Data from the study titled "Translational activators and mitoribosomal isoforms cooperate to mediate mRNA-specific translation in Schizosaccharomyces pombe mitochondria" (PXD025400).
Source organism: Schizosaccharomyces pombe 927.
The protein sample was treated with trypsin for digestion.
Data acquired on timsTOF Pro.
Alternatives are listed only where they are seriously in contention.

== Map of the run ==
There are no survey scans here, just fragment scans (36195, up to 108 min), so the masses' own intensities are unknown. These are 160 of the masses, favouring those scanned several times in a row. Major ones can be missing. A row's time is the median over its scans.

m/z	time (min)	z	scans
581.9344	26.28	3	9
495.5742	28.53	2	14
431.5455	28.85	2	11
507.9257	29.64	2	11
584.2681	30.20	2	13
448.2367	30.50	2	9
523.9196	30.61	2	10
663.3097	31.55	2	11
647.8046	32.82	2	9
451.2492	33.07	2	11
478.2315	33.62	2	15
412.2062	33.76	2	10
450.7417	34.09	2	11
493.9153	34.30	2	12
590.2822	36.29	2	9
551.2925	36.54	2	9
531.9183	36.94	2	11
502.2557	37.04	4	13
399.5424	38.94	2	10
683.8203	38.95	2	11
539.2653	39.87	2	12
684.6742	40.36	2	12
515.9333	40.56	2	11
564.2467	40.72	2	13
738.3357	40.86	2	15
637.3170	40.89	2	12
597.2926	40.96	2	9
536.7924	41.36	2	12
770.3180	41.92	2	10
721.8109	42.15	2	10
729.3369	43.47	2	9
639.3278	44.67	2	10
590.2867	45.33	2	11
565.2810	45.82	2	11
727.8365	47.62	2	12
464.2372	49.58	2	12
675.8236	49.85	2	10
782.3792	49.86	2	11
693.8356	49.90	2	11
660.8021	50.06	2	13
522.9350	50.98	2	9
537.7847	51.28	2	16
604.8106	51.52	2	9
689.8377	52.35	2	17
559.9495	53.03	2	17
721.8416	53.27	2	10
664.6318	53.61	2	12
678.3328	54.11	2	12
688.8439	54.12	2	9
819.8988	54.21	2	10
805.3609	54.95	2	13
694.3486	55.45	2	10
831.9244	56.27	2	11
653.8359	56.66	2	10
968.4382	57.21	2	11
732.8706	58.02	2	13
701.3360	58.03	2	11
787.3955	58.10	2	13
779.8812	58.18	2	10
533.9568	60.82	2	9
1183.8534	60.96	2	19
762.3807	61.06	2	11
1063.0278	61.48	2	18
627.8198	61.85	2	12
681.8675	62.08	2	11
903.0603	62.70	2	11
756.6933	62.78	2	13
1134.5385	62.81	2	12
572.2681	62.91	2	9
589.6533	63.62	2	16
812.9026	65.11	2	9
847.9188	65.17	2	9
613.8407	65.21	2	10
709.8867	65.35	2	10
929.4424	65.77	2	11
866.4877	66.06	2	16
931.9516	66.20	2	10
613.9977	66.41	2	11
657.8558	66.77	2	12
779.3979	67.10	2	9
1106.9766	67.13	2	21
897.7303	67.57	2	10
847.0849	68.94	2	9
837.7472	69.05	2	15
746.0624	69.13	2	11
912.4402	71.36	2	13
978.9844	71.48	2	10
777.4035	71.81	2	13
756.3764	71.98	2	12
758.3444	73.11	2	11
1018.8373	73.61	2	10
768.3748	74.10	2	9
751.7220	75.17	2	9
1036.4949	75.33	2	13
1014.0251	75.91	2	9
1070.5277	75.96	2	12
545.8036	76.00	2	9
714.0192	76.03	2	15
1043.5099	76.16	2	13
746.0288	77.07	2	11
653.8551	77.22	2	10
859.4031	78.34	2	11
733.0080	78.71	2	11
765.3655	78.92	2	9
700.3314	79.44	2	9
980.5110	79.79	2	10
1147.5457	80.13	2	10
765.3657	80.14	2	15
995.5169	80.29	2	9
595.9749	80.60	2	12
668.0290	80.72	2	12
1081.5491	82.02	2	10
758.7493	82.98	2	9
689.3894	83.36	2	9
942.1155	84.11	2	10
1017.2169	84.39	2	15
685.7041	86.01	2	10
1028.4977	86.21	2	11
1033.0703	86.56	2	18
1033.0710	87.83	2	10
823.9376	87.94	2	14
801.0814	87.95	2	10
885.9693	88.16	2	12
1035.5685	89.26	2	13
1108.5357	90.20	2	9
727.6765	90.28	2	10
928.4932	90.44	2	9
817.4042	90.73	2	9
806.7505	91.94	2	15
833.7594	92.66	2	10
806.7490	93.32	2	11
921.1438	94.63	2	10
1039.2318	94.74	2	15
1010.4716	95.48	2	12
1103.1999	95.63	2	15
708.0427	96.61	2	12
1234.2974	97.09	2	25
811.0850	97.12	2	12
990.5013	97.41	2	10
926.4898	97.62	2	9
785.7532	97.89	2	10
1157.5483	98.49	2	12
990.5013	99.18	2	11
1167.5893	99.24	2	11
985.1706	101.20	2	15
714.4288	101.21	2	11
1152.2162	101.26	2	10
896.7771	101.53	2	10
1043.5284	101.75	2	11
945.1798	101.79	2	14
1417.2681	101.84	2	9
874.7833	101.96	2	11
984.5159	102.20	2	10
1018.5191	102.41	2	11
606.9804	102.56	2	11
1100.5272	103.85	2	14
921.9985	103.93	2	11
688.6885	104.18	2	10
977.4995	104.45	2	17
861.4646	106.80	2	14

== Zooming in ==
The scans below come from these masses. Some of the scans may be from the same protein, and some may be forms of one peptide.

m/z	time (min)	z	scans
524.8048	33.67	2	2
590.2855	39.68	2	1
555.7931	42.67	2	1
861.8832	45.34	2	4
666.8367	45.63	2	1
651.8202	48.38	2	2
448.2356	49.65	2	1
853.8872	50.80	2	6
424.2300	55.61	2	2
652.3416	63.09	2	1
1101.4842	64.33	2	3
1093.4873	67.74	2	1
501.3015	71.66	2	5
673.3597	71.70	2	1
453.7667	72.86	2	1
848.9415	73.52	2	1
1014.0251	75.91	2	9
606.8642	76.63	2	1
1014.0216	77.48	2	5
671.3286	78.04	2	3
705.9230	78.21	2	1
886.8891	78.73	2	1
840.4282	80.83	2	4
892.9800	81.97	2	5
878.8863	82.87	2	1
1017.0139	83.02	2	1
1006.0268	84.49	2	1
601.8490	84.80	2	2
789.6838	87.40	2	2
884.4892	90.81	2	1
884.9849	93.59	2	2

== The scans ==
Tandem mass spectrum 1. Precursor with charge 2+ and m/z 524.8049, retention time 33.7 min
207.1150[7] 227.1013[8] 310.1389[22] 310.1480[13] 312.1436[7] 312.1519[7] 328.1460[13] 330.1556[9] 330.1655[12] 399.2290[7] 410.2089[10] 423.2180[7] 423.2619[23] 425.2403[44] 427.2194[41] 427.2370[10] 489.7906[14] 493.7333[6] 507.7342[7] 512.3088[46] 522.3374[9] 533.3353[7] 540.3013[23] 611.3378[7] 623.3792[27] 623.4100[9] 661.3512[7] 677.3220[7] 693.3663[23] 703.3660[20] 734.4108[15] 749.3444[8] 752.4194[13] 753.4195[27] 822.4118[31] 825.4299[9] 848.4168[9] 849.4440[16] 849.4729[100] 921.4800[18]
Marked peaks:
423.2619 → y3
623.3792 → y5
752.4194 → y6
849.4729 → y7
425.2403 → y7^2
734.4108 → y6-H2O
330.1655 → internal ETV
427.2194 → internal PETV
540.3013 → internal PETVL
703.3660 → internal PETVLY
Top hit: AKPETVLYK (prob. 99%)
Source protein: Probable translation initiation factor, mitochondrial (SPBC18E5.13, Q76PC7)

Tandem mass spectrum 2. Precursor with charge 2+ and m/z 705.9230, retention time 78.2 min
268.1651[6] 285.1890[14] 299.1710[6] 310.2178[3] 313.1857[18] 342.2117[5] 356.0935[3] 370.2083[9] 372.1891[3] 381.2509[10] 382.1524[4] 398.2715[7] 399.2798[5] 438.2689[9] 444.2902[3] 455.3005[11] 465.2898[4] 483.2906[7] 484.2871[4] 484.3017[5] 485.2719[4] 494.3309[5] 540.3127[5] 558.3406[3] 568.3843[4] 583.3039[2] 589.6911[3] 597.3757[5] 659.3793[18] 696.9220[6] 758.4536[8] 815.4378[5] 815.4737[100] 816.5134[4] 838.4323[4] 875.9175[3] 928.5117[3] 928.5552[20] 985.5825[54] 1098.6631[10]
Marked peaks:
444.2902 → y4
558.3406 → y5
659.3793 → y6
758.4536 → y7
815.4737 → y8
928.5552 → y9
985.5825 → y10
1098.6631 → y11
313.1857 → b4
483.2906 → b6
484.2871 → y10-H2O^2
597.3757 → y12-H2O^2
465.2898 → b6-H2O
455.3005 → a6
696.9220 → p-H2O^2
372.1891 → internal GVTN
Top hit: AGALLGIGVTNVAVR (prob. 99%)
Source protein: 26S proteasome regulatory subunit rpn1 (rpn1, P87048)

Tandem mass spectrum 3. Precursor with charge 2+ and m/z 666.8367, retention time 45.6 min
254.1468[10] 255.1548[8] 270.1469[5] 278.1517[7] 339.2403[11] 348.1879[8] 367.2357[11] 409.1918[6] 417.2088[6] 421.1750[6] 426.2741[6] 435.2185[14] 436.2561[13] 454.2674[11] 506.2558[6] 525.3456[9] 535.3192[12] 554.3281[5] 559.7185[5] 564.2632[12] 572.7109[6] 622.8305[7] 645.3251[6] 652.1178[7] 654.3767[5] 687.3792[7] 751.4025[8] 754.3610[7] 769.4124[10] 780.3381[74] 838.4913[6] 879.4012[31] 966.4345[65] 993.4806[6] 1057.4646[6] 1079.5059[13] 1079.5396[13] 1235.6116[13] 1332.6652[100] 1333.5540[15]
Marked peaks:
348.1879 → y3
435.2185 → y4
564.2632 → y5
780.3381 → y7
879.4012 → y8
966.4345 → y9
1079.5059 → y10
1235.6116 → y12
254.1468 → b3
367.2357 → b4
454.2674 → b5
654.3767 → b7
769.4124 → b8
417.2088 → y4-H2O
436.2561 → b5-H2O
535.3192 → b6-H2O
751.4025 → b8-H2O
339.2403 → a4
426.2741 → a5
1332.6652 → p
Top hit: PGVISVTDESSNK (prob. 99%)
Source protein: ATP synthase subunit delta, mitochondrial (atp16, Q9P6R6)

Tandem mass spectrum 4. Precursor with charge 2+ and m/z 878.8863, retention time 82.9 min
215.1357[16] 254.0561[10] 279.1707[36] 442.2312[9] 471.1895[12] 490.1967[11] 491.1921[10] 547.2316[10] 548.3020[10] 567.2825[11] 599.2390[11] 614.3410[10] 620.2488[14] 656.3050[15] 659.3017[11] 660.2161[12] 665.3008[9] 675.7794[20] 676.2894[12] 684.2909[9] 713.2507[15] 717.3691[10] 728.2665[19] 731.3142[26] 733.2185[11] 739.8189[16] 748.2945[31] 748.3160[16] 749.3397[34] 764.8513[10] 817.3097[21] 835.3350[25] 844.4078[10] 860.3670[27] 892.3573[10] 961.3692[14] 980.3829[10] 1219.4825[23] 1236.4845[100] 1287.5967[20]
Marked peaks:
279.1707 → y2
491.1921 → b5
748.2945 → b7
835.3350 → b8
892.3573 → b9
1236.4845 → b12
817.3097 → b8-H2O
961.3692 → b10-H2O
Top hit: NASSMQESGSQEIELF (prob. 90%)
Source protein: Protein sym1 (sym1, O14142)

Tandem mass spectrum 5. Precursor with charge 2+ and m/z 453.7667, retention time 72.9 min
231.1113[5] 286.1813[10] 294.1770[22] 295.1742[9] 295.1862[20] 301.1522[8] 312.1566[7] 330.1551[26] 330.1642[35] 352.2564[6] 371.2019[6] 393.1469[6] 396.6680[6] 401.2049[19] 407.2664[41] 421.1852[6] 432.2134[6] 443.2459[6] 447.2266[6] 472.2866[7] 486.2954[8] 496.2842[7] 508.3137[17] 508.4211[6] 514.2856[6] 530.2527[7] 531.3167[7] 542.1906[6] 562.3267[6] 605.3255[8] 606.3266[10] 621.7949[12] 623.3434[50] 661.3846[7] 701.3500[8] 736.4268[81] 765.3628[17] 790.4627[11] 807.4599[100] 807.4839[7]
Marked peaks:
294.1770 → y2
407.2664 → y3
508.3137 → y4
623.3434 → y5
736.4268 → y6
807.4599 → y7
605.3255 → y5-H2O
312.1566 → internal LDT-H2O
330.1642 → internal LDT
401.2049 → internal ALDT
Top hit: VALDTLFK (prob. 99%)
Source protein: Dihydroxyacetone kinase 1 (dak1, O13902)

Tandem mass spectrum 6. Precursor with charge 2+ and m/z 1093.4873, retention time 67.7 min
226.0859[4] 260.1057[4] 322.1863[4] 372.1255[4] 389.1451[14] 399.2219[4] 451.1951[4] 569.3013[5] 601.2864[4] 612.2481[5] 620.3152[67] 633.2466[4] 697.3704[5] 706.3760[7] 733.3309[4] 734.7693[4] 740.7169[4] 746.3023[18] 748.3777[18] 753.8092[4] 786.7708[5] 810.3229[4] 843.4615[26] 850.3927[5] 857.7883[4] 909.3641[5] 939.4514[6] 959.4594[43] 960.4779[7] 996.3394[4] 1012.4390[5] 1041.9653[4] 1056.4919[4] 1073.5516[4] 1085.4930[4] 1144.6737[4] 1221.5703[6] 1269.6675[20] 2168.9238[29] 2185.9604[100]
Marked peaks:
322.1863 → y2
620.3152 → y5
748.3777 → y6
959.4594 → y8
260.1057 → b2
389.1451 → b3
746.3023 → b6
909.3641 → b7
1056.4919 → y9-NH3
372.1255 → b3-NH3
2185.9604 → p
Top hit: MQEVEEYGFNPNQPSNFR (prob. 90%)
Source protein: Uncharacterized serine-rich protein C11G7.01 (SPAC11G7.01, O13695)

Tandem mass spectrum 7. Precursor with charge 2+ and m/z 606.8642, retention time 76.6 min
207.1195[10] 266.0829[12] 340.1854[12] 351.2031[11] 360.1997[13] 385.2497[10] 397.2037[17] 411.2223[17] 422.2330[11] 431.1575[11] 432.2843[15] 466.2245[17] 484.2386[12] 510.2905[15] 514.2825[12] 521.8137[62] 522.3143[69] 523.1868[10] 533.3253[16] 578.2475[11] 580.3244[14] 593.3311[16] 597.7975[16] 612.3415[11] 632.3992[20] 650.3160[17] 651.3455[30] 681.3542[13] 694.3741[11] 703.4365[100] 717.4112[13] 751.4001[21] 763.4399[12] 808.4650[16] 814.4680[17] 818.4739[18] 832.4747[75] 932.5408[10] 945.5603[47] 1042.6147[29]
Marked peaks:
432.2843 → y4
533.3253 → y5
632.3992 → y6
703.4365 → y7
832.4747 → y8
945.5603 → y9
1042.6147 → y10
521.8137 → y10^2
510.2905 → b5
814.4680 → y8-H2O
763.4399 → b8-H2O
340.1854 → internal PLE
411.2223 → internal PLEA
522.3143 → y10^2 isotope
Top hit: GLPLEAVTTIAK (prob. 99%)
Source protein: Dihydroxyacetone kinase 1 (dak1, O13902)

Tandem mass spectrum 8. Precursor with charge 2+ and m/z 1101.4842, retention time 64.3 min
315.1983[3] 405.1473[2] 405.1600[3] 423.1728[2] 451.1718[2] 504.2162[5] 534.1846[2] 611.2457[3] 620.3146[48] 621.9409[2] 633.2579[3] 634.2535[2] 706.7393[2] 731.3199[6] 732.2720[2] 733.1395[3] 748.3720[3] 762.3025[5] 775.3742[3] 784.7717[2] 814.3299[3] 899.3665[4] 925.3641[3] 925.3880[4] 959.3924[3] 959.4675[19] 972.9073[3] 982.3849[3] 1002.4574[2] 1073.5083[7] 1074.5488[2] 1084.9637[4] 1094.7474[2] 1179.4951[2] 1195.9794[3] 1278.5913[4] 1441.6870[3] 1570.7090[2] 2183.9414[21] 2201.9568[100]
Compared with scan 6, this peptide measures about 15.99 Da heavier. The peaks in common include scan 6's y5, y6 and y8. Moved by the same mass: scan 6's b3 to 405.1473, b6 to 762.3025, b7 to 925.3641.
Marked peaks:
620.3146 → y5
748.3720 → y6
959.4675 → y8
1073.5083 → y9
405.1473 → b3
504.2162 → b4
633.2579 → b5
762.3025 → b6
925.3641 → b7
982.3849 → b8
1179.4951 → b10-CH4SO
2201.9568 → p
Top hit: M[+15.9949]QEVEEYGFNPNQPSNFR (prob. 99%)
Source protein: Uncharacterized serine-rich protein C11G7.01 (SPAC11G7.01, O13695)

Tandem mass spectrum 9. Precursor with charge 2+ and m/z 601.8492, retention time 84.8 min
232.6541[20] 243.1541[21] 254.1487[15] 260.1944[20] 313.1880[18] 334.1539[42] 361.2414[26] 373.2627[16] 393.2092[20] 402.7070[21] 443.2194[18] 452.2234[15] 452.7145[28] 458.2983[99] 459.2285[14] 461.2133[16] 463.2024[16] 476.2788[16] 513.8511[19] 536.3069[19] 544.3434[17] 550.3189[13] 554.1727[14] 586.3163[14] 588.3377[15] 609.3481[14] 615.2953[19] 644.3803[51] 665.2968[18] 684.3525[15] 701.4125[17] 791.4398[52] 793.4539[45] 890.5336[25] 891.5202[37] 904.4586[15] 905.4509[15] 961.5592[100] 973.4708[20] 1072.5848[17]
Marked peaks:
260.1944 → y2
361.2414 → y3
458.2983 → y4
644.3803 → y5
791.4398 → y6
961.5592 → y8
313.1880 → b3
1072.5848 → y9-NH3
536.3069 → y9-H2O^2
Top hit: LQAVFWPTLK (prob. 99%)
Source protein: Protein sym1 (sym1, O14142)

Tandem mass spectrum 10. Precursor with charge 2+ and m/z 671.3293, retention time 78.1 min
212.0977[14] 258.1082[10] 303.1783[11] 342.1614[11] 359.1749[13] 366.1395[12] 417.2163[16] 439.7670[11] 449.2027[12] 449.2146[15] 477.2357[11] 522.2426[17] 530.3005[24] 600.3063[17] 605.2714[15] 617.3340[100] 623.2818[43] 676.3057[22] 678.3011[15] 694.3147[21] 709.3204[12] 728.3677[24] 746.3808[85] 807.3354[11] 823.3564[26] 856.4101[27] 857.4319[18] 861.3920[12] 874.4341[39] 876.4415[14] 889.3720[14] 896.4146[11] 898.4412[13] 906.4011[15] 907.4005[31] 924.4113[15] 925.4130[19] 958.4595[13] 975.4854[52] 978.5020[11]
Marked peaks: no assignments
Top hit: none found

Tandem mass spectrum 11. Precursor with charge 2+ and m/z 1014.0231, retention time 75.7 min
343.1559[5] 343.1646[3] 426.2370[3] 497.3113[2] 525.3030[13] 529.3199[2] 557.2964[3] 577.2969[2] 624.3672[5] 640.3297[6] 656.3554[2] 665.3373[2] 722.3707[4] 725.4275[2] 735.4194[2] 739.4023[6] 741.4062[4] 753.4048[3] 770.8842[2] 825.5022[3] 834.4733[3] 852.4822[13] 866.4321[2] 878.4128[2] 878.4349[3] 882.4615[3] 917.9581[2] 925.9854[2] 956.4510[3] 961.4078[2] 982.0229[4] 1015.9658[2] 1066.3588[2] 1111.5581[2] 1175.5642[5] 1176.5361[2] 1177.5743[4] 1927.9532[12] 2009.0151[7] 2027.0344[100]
Marked peaks:
878.4349 → y8
1175.5642 → y11
866.4321 → y16^2
1927.9532 → y18
525.3030 → b5
624.3672 → b6
739.4023 → b7
852.4822 → b8
1111.5581 → y11-CH4SO
722.3707 → b7-NH3
834.4733 → b8-H2O
497.3113 → a5
982.0229 → p-CH4SO^2
2027.0344 → p
343.1646 → internal QVD
426.2370 → internal PVTQ
640.3297 → internal PVTQVD
Top hit: VPVTQVDIPAEDGEM[+15.9949]GILK (prob. 90%)
Source protein: ATP synthase subunit delta, mitochondrial (atp16, Q9P6R6)

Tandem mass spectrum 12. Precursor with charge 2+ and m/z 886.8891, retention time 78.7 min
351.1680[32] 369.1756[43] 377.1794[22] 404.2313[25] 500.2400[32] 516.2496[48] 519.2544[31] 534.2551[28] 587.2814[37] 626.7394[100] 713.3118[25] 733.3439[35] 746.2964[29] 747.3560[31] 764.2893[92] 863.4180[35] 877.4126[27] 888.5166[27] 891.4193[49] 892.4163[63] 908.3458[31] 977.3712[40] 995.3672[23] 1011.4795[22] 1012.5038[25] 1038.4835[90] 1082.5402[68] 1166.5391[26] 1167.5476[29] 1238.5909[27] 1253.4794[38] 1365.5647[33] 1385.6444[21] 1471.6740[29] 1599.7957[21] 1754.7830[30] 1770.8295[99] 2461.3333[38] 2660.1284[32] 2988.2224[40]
Marked peaks:
764.2893 → b7
908.3458 → b9
995.3672 → b10
1365.5647 → b13
977.3712 → b10-H2O
Top hit: NASSM[+15.9949]QESGSQEIELF (prob. 90%)
Source protein: Protein sym1 (sym1, O14142)
Likely interfering peptide: EVASFAQFGSDLDAGTR/2 at m/z 885.92, with y5 519.2544, b5 534.2551, y9 891.4193, y10 1038.4835, y11 1166.5391, y14 1471.6740

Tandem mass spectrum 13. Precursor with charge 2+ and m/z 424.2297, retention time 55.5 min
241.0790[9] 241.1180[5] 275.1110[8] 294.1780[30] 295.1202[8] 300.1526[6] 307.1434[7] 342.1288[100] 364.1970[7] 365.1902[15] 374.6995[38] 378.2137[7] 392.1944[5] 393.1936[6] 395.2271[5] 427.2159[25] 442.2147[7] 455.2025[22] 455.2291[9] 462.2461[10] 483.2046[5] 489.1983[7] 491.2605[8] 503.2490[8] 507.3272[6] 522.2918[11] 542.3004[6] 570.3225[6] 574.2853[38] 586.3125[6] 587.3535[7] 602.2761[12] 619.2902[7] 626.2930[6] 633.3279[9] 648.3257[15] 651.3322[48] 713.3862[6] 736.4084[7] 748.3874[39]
Marked peaks:
294.1780 → y2
522.2918 → y4
651.3322 → y5
748.3874 → y6
374.6995 → y6^2
633.3279 → y5-H2O
342.1288 → internal PED
Top hit: VPEDIFK (prob. 99%)
Source protein: 26S proteasome regulatory subunit rpn1 (rpn1, P87048)

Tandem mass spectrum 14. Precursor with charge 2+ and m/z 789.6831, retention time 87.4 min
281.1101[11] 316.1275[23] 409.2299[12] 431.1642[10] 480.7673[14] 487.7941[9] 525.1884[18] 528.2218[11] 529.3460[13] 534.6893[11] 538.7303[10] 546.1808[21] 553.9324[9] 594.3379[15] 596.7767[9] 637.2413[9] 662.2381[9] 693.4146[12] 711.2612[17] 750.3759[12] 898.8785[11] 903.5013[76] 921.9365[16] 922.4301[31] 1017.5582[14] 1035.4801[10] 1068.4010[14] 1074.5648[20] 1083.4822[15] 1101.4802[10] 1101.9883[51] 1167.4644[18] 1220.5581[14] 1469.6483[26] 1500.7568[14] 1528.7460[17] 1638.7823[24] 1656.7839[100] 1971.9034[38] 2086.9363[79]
Marked peaks: no assignments
Top hit: not identified

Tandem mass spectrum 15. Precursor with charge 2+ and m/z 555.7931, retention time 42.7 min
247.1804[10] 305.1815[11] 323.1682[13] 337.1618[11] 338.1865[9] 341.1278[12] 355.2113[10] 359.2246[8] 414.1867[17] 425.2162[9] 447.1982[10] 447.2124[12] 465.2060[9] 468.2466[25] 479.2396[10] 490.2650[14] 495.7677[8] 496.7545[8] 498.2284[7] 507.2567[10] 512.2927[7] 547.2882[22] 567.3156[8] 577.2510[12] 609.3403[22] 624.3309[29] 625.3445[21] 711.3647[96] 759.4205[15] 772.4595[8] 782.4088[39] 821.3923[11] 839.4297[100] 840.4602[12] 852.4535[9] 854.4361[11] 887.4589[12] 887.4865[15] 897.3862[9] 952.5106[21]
Marked peaks:
305.1815 → y3
468.2466 → y4
567.3156 → y5
624.3309 → y6
711.3647 → y7
782.4088 → y8
839.4297 → y9
952.5106 → y10
496.7545 → y11-NH3^2
547.2882 → p-NH3^2
Top hit: TGLGASGVYSAK (prob. 99%)
Source protein: 26S proteasome regulatory subunit rpn1 (rpn1, P87048)

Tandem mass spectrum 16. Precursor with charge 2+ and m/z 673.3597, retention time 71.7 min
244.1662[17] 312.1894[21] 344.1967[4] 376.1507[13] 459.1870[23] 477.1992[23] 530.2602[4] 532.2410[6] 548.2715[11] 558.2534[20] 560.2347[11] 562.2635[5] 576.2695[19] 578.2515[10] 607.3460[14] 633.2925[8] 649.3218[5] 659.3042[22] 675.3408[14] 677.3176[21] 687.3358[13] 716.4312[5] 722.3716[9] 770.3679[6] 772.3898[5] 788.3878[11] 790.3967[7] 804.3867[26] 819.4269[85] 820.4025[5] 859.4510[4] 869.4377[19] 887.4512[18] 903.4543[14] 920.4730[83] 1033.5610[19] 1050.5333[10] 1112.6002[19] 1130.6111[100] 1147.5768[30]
Marked peaks:
562.2635 → y5
675.3408 → y6
804.3867 → y7
903.4543 → y8
1050.5333 → y9
1147.5768 → y10
Top hit: VVPFVELDNASR (prob. 90%)
Source protein: 26S proteasome regulatory subunit rpn1 (rpn1, P87048)

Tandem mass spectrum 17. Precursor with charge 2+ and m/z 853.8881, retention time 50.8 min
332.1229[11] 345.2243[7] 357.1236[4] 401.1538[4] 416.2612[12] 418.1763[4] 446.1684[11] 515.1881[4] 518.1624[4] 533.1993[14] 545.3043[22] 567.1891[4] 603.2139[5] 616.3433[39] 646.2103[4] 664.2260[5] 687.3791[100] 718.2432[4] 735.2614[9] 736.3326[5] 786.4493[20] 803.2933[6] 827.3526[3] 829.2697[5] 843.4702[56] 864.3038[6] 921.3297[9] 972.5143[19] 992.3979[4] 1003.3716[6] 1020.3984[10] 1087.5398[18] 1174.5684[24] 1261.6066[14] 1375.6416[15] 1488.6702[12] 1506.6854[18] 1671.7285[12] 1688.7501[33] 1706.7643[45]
Marked peaks:
345.2243 → y3
416.2612 → y4
545.3043 → y5
616.3433 → y6
687.3791 → y7
786.4493 → y8
843.4702 → y9
972.5143 → y10
1087.5398 → y11
1174.5684 → y12
1261.6066 → y13
1375.6416 → y14
1506.6854 → y15
332.1229 → b3
446.1684 → b4
533.1993 → b5
735.2614 → b7
864.3038 → b8
921.3297 → b9
1020.3984 → b10
1488.6702 → y15-H2O
515.1881 → b5-H2O
603.2139 → b6-NH3
718.2432 → b7-NH3
1003.3716 → b10-NH3
418.1763 → a4
992.3979 → a10
1706.7643 → p
Top hit: AEMNSSDEGVAAEAAVR (prob. 99%)
Source protein: ATP synthase subunit delta, mitochondrial (atp16, Q9P6R6)

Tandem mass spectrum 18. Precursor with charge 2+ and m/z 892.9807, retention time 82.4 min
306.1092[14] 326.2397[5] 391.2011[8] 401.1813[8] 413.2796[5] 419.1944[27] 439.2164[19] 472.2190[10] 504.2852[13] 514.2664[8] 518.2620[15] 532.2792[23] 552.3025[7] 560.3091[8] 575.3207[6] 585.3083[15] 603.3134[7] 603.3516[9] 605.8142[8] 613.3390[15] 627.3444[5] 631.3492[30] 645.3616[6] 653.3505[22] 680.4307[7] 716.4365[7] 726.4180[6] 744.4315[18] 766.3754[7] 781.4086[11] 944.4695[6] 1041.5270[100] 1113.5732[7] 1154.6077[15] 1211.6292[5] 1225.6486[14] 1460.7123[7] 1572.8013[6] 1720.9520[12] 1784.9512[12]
Marked peaks:
439.2164 → y3
552.3025 → y4
653.3505 → y5
781.4086 → y6
944.4695 → y7
1041.5270 → y8
1154.6077 → y9
1225.6486 → y10
1572.8013 → y13
326.2397 → b3
413.2796 → b4
560.3091 → b5
631.3492 → b6
744.4315 → b7
680.4307 → b7-CH4SO
726.4180 → b7-H2O
603.3516 → a6
716.4365 → a7
1784.9512 → p
306.1092 → internal SM[+15.9949]A
419.1944 → internal LSM[+15.9949]A
603.3134 → internal PYQTI
766.3754 → internal PYQTIY
Top hit: LVLSM[+15.9949]ALPYQTIYEK (prob. 99%)
Source protein: ATP synthase subunit delta, mitochondrial (atp16, Q9P6R6)

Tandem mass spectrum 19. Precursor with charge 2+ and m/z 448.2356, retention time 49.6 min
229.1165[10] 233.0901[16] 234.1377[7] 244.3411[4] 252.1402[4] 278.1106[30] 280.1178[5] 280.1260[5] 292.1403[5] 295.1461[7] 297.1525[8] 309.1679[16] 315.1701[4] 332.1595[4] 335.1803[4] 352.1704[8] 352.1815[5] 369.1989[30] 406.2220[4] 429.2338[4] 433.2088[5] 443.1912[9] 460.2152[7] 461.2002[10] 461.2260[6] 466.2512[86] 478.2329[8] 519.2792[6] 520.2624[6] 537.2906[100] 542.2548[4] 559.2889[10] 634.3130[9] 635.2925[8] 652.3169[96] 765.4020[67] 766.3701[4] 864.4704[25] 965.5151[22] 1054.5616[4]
Marked peaks: no assignments
Top hit: no peptide assigned

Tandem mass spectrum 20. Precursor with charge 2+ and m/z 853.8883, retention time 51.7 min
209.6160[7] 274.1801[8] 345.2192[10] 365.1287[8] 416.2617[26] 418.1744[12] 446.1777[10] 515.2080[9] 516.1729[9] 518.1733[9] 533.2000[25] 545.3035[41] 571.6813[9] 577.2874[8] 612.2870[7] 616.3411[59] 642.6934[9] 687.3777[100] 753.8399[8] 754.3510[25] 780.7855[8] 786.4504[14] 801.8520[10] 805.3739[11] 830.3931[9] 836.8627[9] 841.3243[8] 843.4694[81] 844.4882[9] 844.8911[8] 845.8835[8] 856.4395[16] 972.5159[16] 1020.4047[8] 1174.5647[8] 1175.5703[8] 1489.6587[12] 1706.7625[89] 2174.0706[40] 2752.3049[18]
The same precursor as scan 17. Recurring here: that scan's y4, y5, y6, y7, y8, y9, y10 and y12.
Marked peaks:
345.2192 → y3
416.2617 → y4
545.3035 → y5
616.3411 → y6
687.3777 → y7
786.4504 → y8
843.4694 → y9
972.5159 → y10
1174.5647 → y12
753.8399 → y15^2
446.1777 → b4
533.2000 → b5
1020.4047 → b10
1489.6587 → y15-NH3
516.1729 → b5-NH3
418.1744 → a4
844.8911 → p-H2O^2
1706.7625 → p
1175.5703 → y12 isotope
Top hit: AEMNSSDEGVAAEAAVR (prob. 99%)
Source protein: ATP synthase subunit delta, mitochondrial (atp16, Q9P6R6)

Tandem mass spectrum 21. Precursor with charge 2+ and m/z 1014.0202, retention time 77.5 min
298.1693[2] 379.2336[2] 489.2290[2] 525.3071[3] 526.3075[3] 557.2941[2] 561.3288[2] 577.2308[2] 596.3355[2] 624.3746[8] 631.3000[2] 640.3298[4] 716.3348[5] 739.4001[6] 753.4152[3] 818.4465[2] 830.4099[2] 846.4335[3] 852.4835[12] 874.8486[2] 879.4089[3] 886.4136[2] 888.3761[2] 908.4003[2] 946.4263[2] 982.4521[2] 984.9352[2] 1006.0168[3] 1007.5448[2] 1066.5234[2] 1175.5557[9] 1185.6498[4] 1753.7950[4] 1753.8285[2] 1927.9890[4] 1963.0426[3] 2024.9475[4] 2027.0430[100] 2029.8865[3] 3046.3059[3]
Same precursor as scan 11, but 2 min later. Shared peaks include that scan's b5, b6, b7, b8, y11 and y18.
Marked peaks:
1175.5557 → y11
1927.9890 → y18
525.3071 → b5
624.3746 → b6
739.4001 → b7
852.4835 → b8
379.2336 → b4-H2O
2027.0430 → p
Top hit: VPVTQVDIPAEDGEM[+15.9949]GILK (prob. 90%)
Source protein: ATP synthase subunit delta, mitochondrial (atp16, Q9P6R6)

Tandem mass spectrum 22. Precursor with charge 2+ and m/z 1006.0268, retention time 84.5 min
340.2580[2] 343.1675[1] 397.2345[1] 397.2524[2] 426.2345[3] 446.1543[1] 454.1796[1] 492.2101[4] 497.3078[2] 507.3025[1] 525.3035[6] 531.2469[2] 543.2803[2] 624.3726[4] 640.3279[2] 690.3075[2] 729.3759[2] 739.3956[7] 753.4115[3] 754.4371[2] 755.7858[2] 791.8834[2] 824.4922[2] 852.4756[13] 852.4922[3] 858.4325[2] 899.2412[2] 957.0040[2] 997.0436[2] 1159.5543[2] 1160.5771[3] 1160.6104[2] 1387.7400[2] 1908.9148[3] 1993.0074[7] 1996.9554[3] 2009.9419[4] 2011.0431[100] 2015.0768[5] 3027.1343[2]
Relative to scan 21, the neutral mass is about 15.99 Da lighter. Shared peaks include that scan's b5, b6, b7 and b8. Shifted by that mass: that scan's y11 to 1159.5543.
Marked peaks:
1159.5543 → y11
858.4325 → y16^2
397.2524 → b4
525.3035 → b5
624.3726 → b6
739.3956 → b7
852.4756 → b8
507.3025 → b5-H2O
497.3078 → a5
824.4922 → a8
2011.0431 → p
Top hit: VPVTQVDIPAEDGEMGILK (prob. 90%)
Source protein: ATP synthase subunit delta, mitochondrial (atp16, Q9P6R6)

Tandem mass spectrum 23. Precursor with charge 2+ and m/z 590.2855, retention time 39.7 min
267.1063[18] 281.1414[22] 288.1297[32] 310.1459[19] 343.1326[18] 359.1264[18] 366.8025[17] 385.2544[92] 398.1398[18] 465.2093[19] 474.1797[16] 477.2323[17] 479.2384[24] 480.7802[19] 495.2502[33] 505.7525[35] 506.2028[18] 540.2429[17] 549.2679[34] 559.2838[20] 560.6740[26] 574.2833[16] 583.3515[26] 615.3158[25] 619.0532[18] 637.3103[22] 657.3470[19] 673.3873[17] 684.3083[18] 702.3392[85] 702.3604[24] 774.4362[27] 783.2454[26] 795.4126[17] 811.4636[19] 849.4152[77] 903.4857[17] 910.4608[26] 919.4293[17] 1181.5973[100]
Marked peaks:
385.2544 → y3
615.3158 → y5
702.3392 → y6
849.4152 → y7
Top hit: SDKFSDDPIR (prob. 85%) or anything else (prob. 15%)
Source protein: Dihydroxyacetone kinase 1 (dak1, O13902)

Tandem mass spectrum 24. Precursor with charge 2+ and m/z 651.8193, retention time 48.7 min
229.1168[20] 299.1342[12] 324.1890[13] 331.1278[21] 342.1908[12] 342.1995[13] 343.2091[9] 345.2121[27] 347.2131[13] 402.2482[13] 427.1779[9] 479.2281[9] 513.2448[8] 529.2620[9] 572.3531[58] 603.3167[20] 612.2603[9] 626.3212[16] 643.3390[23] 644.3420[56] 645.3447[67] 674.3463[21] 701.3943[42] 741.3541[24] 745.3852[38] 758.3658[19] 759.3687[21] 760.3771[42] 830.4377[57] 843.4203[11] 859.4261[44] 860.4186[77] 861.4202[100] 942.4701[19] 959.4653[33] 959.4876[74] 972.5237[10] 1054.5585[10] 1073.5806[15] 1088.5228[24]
Marked peaks:
603.3167 → y5
674.3463 → y6
745.3852 → y7
859.4261 → y8
972.5237 → y9
331.1278 → b3
427.1779 → b4-NH3
612.2603 → b6-NH3
Top hit: TNDLNAAVEEAR (prob. 90%) or VNEEEEGINLR as its M+1 isotope (prob. 5%)
Source protein: Dihydroxyacetone kinase 1 (dak1, O13902)

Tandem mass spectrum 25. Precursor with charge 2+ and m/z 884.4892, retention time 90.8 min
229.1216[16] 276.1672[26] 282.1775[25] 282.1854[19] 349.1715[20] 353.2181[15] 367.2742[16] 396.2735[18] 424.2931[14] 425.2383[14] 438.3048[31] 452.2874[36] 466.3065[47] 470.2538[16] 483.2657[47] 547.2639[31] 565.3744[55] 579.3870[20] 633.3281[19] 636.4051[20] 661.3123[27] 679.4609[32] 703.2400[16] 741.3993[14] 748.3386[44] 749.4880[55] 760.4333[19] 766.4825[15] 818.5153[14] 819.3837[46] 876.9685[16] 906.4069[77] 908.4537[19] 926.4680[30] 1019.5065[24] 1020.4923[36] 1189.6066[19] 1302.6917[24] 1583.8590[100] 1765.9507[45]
Marked peaks:
547.2639 → y4
661.3123 → y5
748.3386 → y6
819.3837 → y7
906.4069 → y8
1019.5065 → y9
1189.6066 → y11
1302.6917 → y12
1583.8590 → y15
282.1775 → b3
466.3065 → b5
579.3870 → b6
636.4051 → b7
749.4880 → b8
483.2657 → y4-CH4SO
438.3048 → a5
452.2874 → internal PLALG
565.3744 → internal PLALGL
Top hit: AIPLALGLLSASNPQM[+15.9949]R (prob. 98%)
Source protein: 26S proteasome regulatory subunit rpn1 (rpn1, P87048)

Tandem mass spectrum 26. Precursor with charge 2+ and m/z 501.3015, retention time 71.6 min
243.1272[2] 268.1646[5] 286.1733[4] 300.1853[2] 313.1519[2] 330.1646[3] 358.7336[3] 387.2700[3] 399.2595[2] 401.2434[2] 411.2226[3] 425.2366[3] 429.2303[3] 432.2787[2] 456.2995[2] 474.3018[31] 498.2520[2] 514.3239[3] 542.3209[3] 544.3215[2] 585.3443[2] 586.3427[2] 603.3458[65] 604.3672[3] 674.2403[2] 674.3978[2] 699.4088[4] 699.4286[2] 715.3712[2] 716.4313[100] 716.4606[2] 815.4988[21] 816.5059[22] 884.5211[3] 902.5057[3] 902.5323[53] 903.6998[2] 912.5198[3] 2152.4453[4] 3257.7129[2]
Marked peaks:
387.2700 → y3
474.3018 → y4
603.3458 → y5
716.4313 → y6
815.4988 → y7
902.5323 → y8
286.1733 → b3
399.2595 → b4
456.2995 → y4-H2O
585.3443 → y5-H2O
699.4088 → y6-NH3
884.5211 → y8-H2O
268.1646 → b3-H2O
330.1646 → internal LES
Top hit: VSVLESLVR (prob. 99%)
Source protein: ATP synthase subunit delta, mitochondrial (atp16, Q9P6R6)

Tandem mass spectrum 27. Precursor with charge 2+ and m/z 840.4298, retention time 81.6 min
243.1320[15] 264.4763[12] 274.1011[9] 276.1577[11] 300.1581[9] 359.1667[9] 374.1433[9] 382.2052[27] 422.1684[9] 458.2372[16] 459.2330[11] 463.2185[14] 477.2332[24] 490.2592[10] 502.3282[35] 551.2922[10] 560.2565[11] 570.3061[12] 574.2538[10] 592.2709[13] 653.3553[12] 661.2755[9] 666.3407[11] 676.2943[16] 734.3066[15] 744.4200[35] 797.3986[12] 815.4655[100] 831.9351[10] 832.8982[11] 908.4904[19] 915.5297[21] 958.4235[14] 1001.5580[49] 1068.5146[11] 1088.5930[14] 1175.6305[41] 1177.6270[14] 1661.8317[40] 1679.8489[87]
Marked peaks:
276.1577 → y2
502.3282 → y4
744.4200 → y6
815.4655 → y7
1001.5580 → y9
1088.5930 → y10
1175.6305 → y11
243.1320 → b2
592.2709 → b5
574.2538 → b5-H2O
661.2755 → b6-H2O
1679.8489 → p
Top hit: LEDFSSSVANQLLEK (prob. 99%)
Source protein: ATP synthase subunit delta, mitochondrial (atp16, Q9P6R6)

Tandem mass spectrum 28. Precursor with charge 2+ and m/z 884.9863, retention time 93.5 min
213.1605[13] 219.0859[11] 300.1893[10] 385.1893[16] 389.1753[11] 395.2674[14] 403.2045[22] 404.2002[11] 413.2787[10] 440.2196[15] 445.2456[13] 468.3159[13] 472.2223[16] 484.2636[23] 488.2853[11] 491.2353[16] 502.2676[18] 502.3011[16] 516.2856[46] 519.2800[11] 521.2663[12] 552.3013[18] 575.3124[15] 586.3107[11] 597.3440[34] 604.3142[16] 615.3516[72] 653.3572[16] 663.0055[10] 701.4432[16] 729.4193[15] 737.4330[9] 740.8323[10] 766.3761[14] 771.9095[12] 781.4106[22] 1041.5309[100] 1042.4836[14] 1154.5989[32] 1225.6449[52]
Relative to scan 18, this peptide measures about 15.99 Da lighter. Shared peaks include scan 18's b4, y4, y5, y6, y8, y9 and y10. Shifted by that mass: that scan's b6 to 615.3516.
Marked peaks:
552.3013 → y4
653.3572 → y5
781.4106 → y6
1041.5309 → y8
521.2663 → y8^2
1154.5989 → y9
1225.6449 → y10
213.1605 → b2
413.2787 → b4
615.3516 → b6
604.3142 → y10-H2O^2
395.2674 → b4-H2O
597.3440 → b6-H2O
403.2045 → internal LSMA
445.2456 → internal ALPY
502.2676 → internal LPYQ
766.3761 → internal PYQTIY
Top hit: LVLSMALPYQTIYEK (prob. 99%)
Source protein: ATP synthase subunit delta, mitochondrial (atp16, Q9P6R6)

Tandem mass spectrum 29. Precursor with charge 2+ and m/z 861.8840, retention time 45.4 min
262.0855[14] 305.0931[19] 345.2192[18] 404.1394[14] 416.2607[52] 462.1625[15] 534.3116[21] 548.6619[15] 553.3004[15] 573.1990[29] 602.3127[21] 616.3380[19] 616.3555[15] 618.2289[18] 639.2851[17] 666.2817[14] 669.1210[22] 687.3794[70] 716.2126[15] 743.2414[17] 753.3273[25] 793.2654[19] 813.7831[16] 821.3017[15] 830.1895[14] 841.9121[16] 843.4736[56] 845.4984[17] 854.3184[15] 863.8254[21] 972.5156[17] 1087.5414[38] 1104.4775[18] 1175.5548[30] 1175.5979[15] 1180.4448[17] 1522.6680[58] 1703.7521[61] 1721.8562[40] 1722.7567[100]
Against scan 20, this peptide measures about 15.99 Da heavier. The peaks in common include that scan's y3, y4, y6, y7, y9 and y10. Moved by the same mass: scan 20's b4 to 462.1625.
Marked peaks:
345.2192 → y3
416.2607 → y4
616.3380 → y6
687.3794 → y7
843.4736 → y9
972.5156 → y10
1087.5414 → y11
1522.6680 → y15
462.1625 → b4
753.3273 → y15-NH3^2
618.2289 → b6-H2O
1722.7567 → p
404.1394 → internal NSSD
Top hit: AEM[+15.9949]NSSDEGVAAEAAVR (prob. 99%)
Source protein: ATP synthase subunit delta, mitochondrial (atp16, Q9P6R6)

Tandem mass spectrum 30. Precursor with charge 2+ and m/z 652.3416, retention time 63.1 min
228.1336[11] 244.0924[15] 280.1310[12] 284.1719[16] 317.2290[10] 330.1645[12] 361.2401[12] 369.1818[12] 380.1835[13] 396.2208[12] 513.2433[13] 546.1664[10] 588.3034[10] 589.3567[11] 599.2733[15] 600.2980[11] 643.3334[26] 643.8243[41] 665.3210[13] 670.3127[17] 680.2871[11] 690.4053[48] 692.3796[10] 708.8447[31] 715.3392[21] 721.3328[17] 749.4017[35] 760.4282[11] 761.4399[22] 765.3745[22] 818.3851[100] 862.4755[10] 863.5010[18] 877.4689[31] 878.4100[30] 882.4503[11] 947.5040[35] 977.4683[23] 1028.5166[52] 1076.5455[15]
Marked peaks:
361.2401 → y3
589.3567 → y5
690.4053 → y6
761.4399 → y7
947.5040 → y9
588.3034 → y11^2
244.0924 → b2
715.3392 → b7
643.3334 → p-H2O^2
643.8243 → p-NH3^2
330.1645 → internal TVE
Top hit: QDLADATVETLK (prob. 99%)
Source protein: 26S proteasome regulatory subunit rpn1 (rpn1, P87048)

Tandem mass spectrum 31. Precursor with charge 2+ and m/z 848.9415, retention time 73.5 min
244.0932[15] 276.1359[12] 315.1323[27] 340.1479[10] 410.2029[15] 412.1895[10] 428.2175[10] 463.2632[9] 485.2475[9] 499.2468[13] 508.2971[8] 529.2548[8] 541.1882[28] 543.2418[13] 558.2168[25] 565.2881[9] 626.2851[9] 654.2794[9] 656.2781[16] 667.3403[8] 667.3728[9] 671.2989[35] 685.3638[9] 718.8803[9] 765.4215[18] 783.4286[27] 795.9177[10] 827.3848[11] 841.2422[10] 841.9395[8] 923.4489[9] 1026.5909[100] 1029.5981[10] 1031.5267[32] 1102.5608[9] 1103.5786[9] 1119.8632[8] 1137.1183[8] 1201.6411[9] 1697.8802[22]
Marked peaks:
1026.5909 → y10
315.1323 → b3
558.2168 → b5
671.2989 → b6
541.1882 → b5-NH3
654.2794 → b6-NH3
Top hit: QGEQDIPGLTDVTVPK (prob. 60%) or anything else (prob. 40%)
Source protein: Small ribosomal subunit protein eS6B (rps602, Q9C0Z7) (or a close relative), if the peptide is right

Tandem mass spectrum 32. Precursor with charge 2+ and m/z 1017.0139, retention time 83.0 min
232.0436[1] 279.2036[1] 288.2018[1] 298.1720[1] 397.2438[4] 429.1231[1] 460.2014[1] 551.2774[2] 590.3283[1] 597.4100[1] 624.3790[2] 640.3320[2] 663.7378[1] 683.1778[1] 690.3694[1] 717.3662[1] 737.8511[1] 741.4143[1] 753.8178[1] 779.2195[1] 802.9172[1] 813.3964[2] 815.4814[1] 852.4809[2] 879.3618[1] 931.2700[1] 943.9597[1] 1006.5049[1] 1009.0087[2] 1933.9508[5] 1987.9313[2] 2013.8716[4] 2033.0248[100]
Marked peaks:
1933.9508 → y16
943.9597 → b16^2
2033.0248 → p
Top hit: VC[+57.0215]VPIDIERMDSFNPLK (prob. 55%) or anything else (prob. 45%)
Source protein: DNA primase small subunit (spp1, O14215), if the peptide is right

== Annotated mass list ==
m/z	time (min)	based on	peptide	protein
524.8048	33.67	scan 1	AKPETVLYK	SPBC18E5.13
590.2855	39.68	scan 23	SDKFSDDPIR	dak1
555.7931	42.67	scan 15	TGLGASGVYSAK	rpn1
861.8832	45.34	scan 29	AEM[+15.9949]NSSDEGVAAEAAVR	atp16
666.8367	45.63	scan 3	PGVISVTDESSNK	atp16
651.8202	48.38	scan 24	TNDLNAAVEEAR	dak1
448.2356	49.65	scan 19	not assigned	-
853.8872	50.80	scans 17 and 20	AEMNSSDEGVAAEAAVR	atp16
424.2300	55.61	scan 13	VPEDIFK	rpn1
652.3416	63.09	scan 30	QDLADATVETLK	rpn1
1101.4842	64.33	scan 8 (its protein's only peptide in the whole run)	M[+15.9949]QEVEEYGFNPNQPSNFR	SPAC11G7.01 (rests on one peptide)
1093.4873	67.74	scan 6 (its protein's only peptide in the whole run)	MQEVEEYGFNPNQPSNFR	SPAC11G7.01 (rests on one peptide)
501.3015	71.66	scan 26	VSVLESLVR	atp16
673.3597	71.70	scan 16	VVPFVELDNASR	rpn1
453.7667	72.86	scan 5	VALDTLFK	dak1
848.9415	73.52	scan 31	QGEQDIPGLTDVTVPK (uncertain)	rps602 (or a close relative), if the peptide is right
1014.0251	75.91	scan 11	VPVTQVDIPAEDGEM[+15.9949]GILK	atp16
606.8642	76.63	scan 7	GLPLEAVTTIAK	dak1
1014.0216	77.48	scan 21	VPVTQVDIPAEDGEM[+15.9949]GILK	atp16
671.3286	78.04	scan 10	not assigned	-
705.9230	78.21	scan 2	AGALLGIGVTNVAVR	rpn1
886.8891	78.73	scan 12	NASSM[+15.9949]QESGSQEIELF	sym1
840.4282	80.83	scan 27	LEDFSSSVANQLLEK	atp16
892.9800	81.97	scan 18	LVLSM[+15.9949]ALPYQTIYEK	atp16
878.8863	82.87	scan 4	NASSMQESGSQEIELF	sym1
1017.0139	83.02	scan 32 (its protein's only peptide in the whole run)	VC[+57.0215]VPIDIERMDSFNPLK (uncertain)	spp1, if the peptide is right (rests on one peptide)
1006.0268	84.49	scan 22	VPVTQVDIPAEDGEMGILK	atp16
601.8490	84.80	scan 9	LQAVFWPTLK	sym1
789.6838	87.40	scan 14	not assigned	-
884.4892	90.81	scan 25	AIPLALGLLSASNPQM[+15.9949]R	rpn1
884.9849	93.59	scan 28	LVLSMALPYQTIYEK	atp16

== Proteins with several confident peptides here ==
- Scans 2, 13, 15, 16, 25 and 30: 6 peptides of 26S proteasome regulatory subunit rpn1 (rpn1, P87048). These scans cover residues 219-230, 341-347, 355-366, 441-455, 569-580 and 670-686 of its 891 residues.
- Scans 3, 11, 17, 18, 20, 21, 22, 26, 27, 28 and 29: 6 peptides of ATP synthase subunit delta, mitochondrial (atp16, Q9P6R6). These scans cover residues 38-71, 82-94, 122-136 and 139-164 of its 167 residues.
- Scans 4, 9 and 12: 2 peptides of Protein sym1 (sym1, O14142). These scans cover residues 141-150 and 191-206 of its 206 residues.
- Scans 5, 7, 23 and 24: 4 peptides of Dihydroxyacetone kinase 1 (dak1, O13902). These scans cover residues 168-179, 433-442, 495-502 and 527-538 of its 580 residues.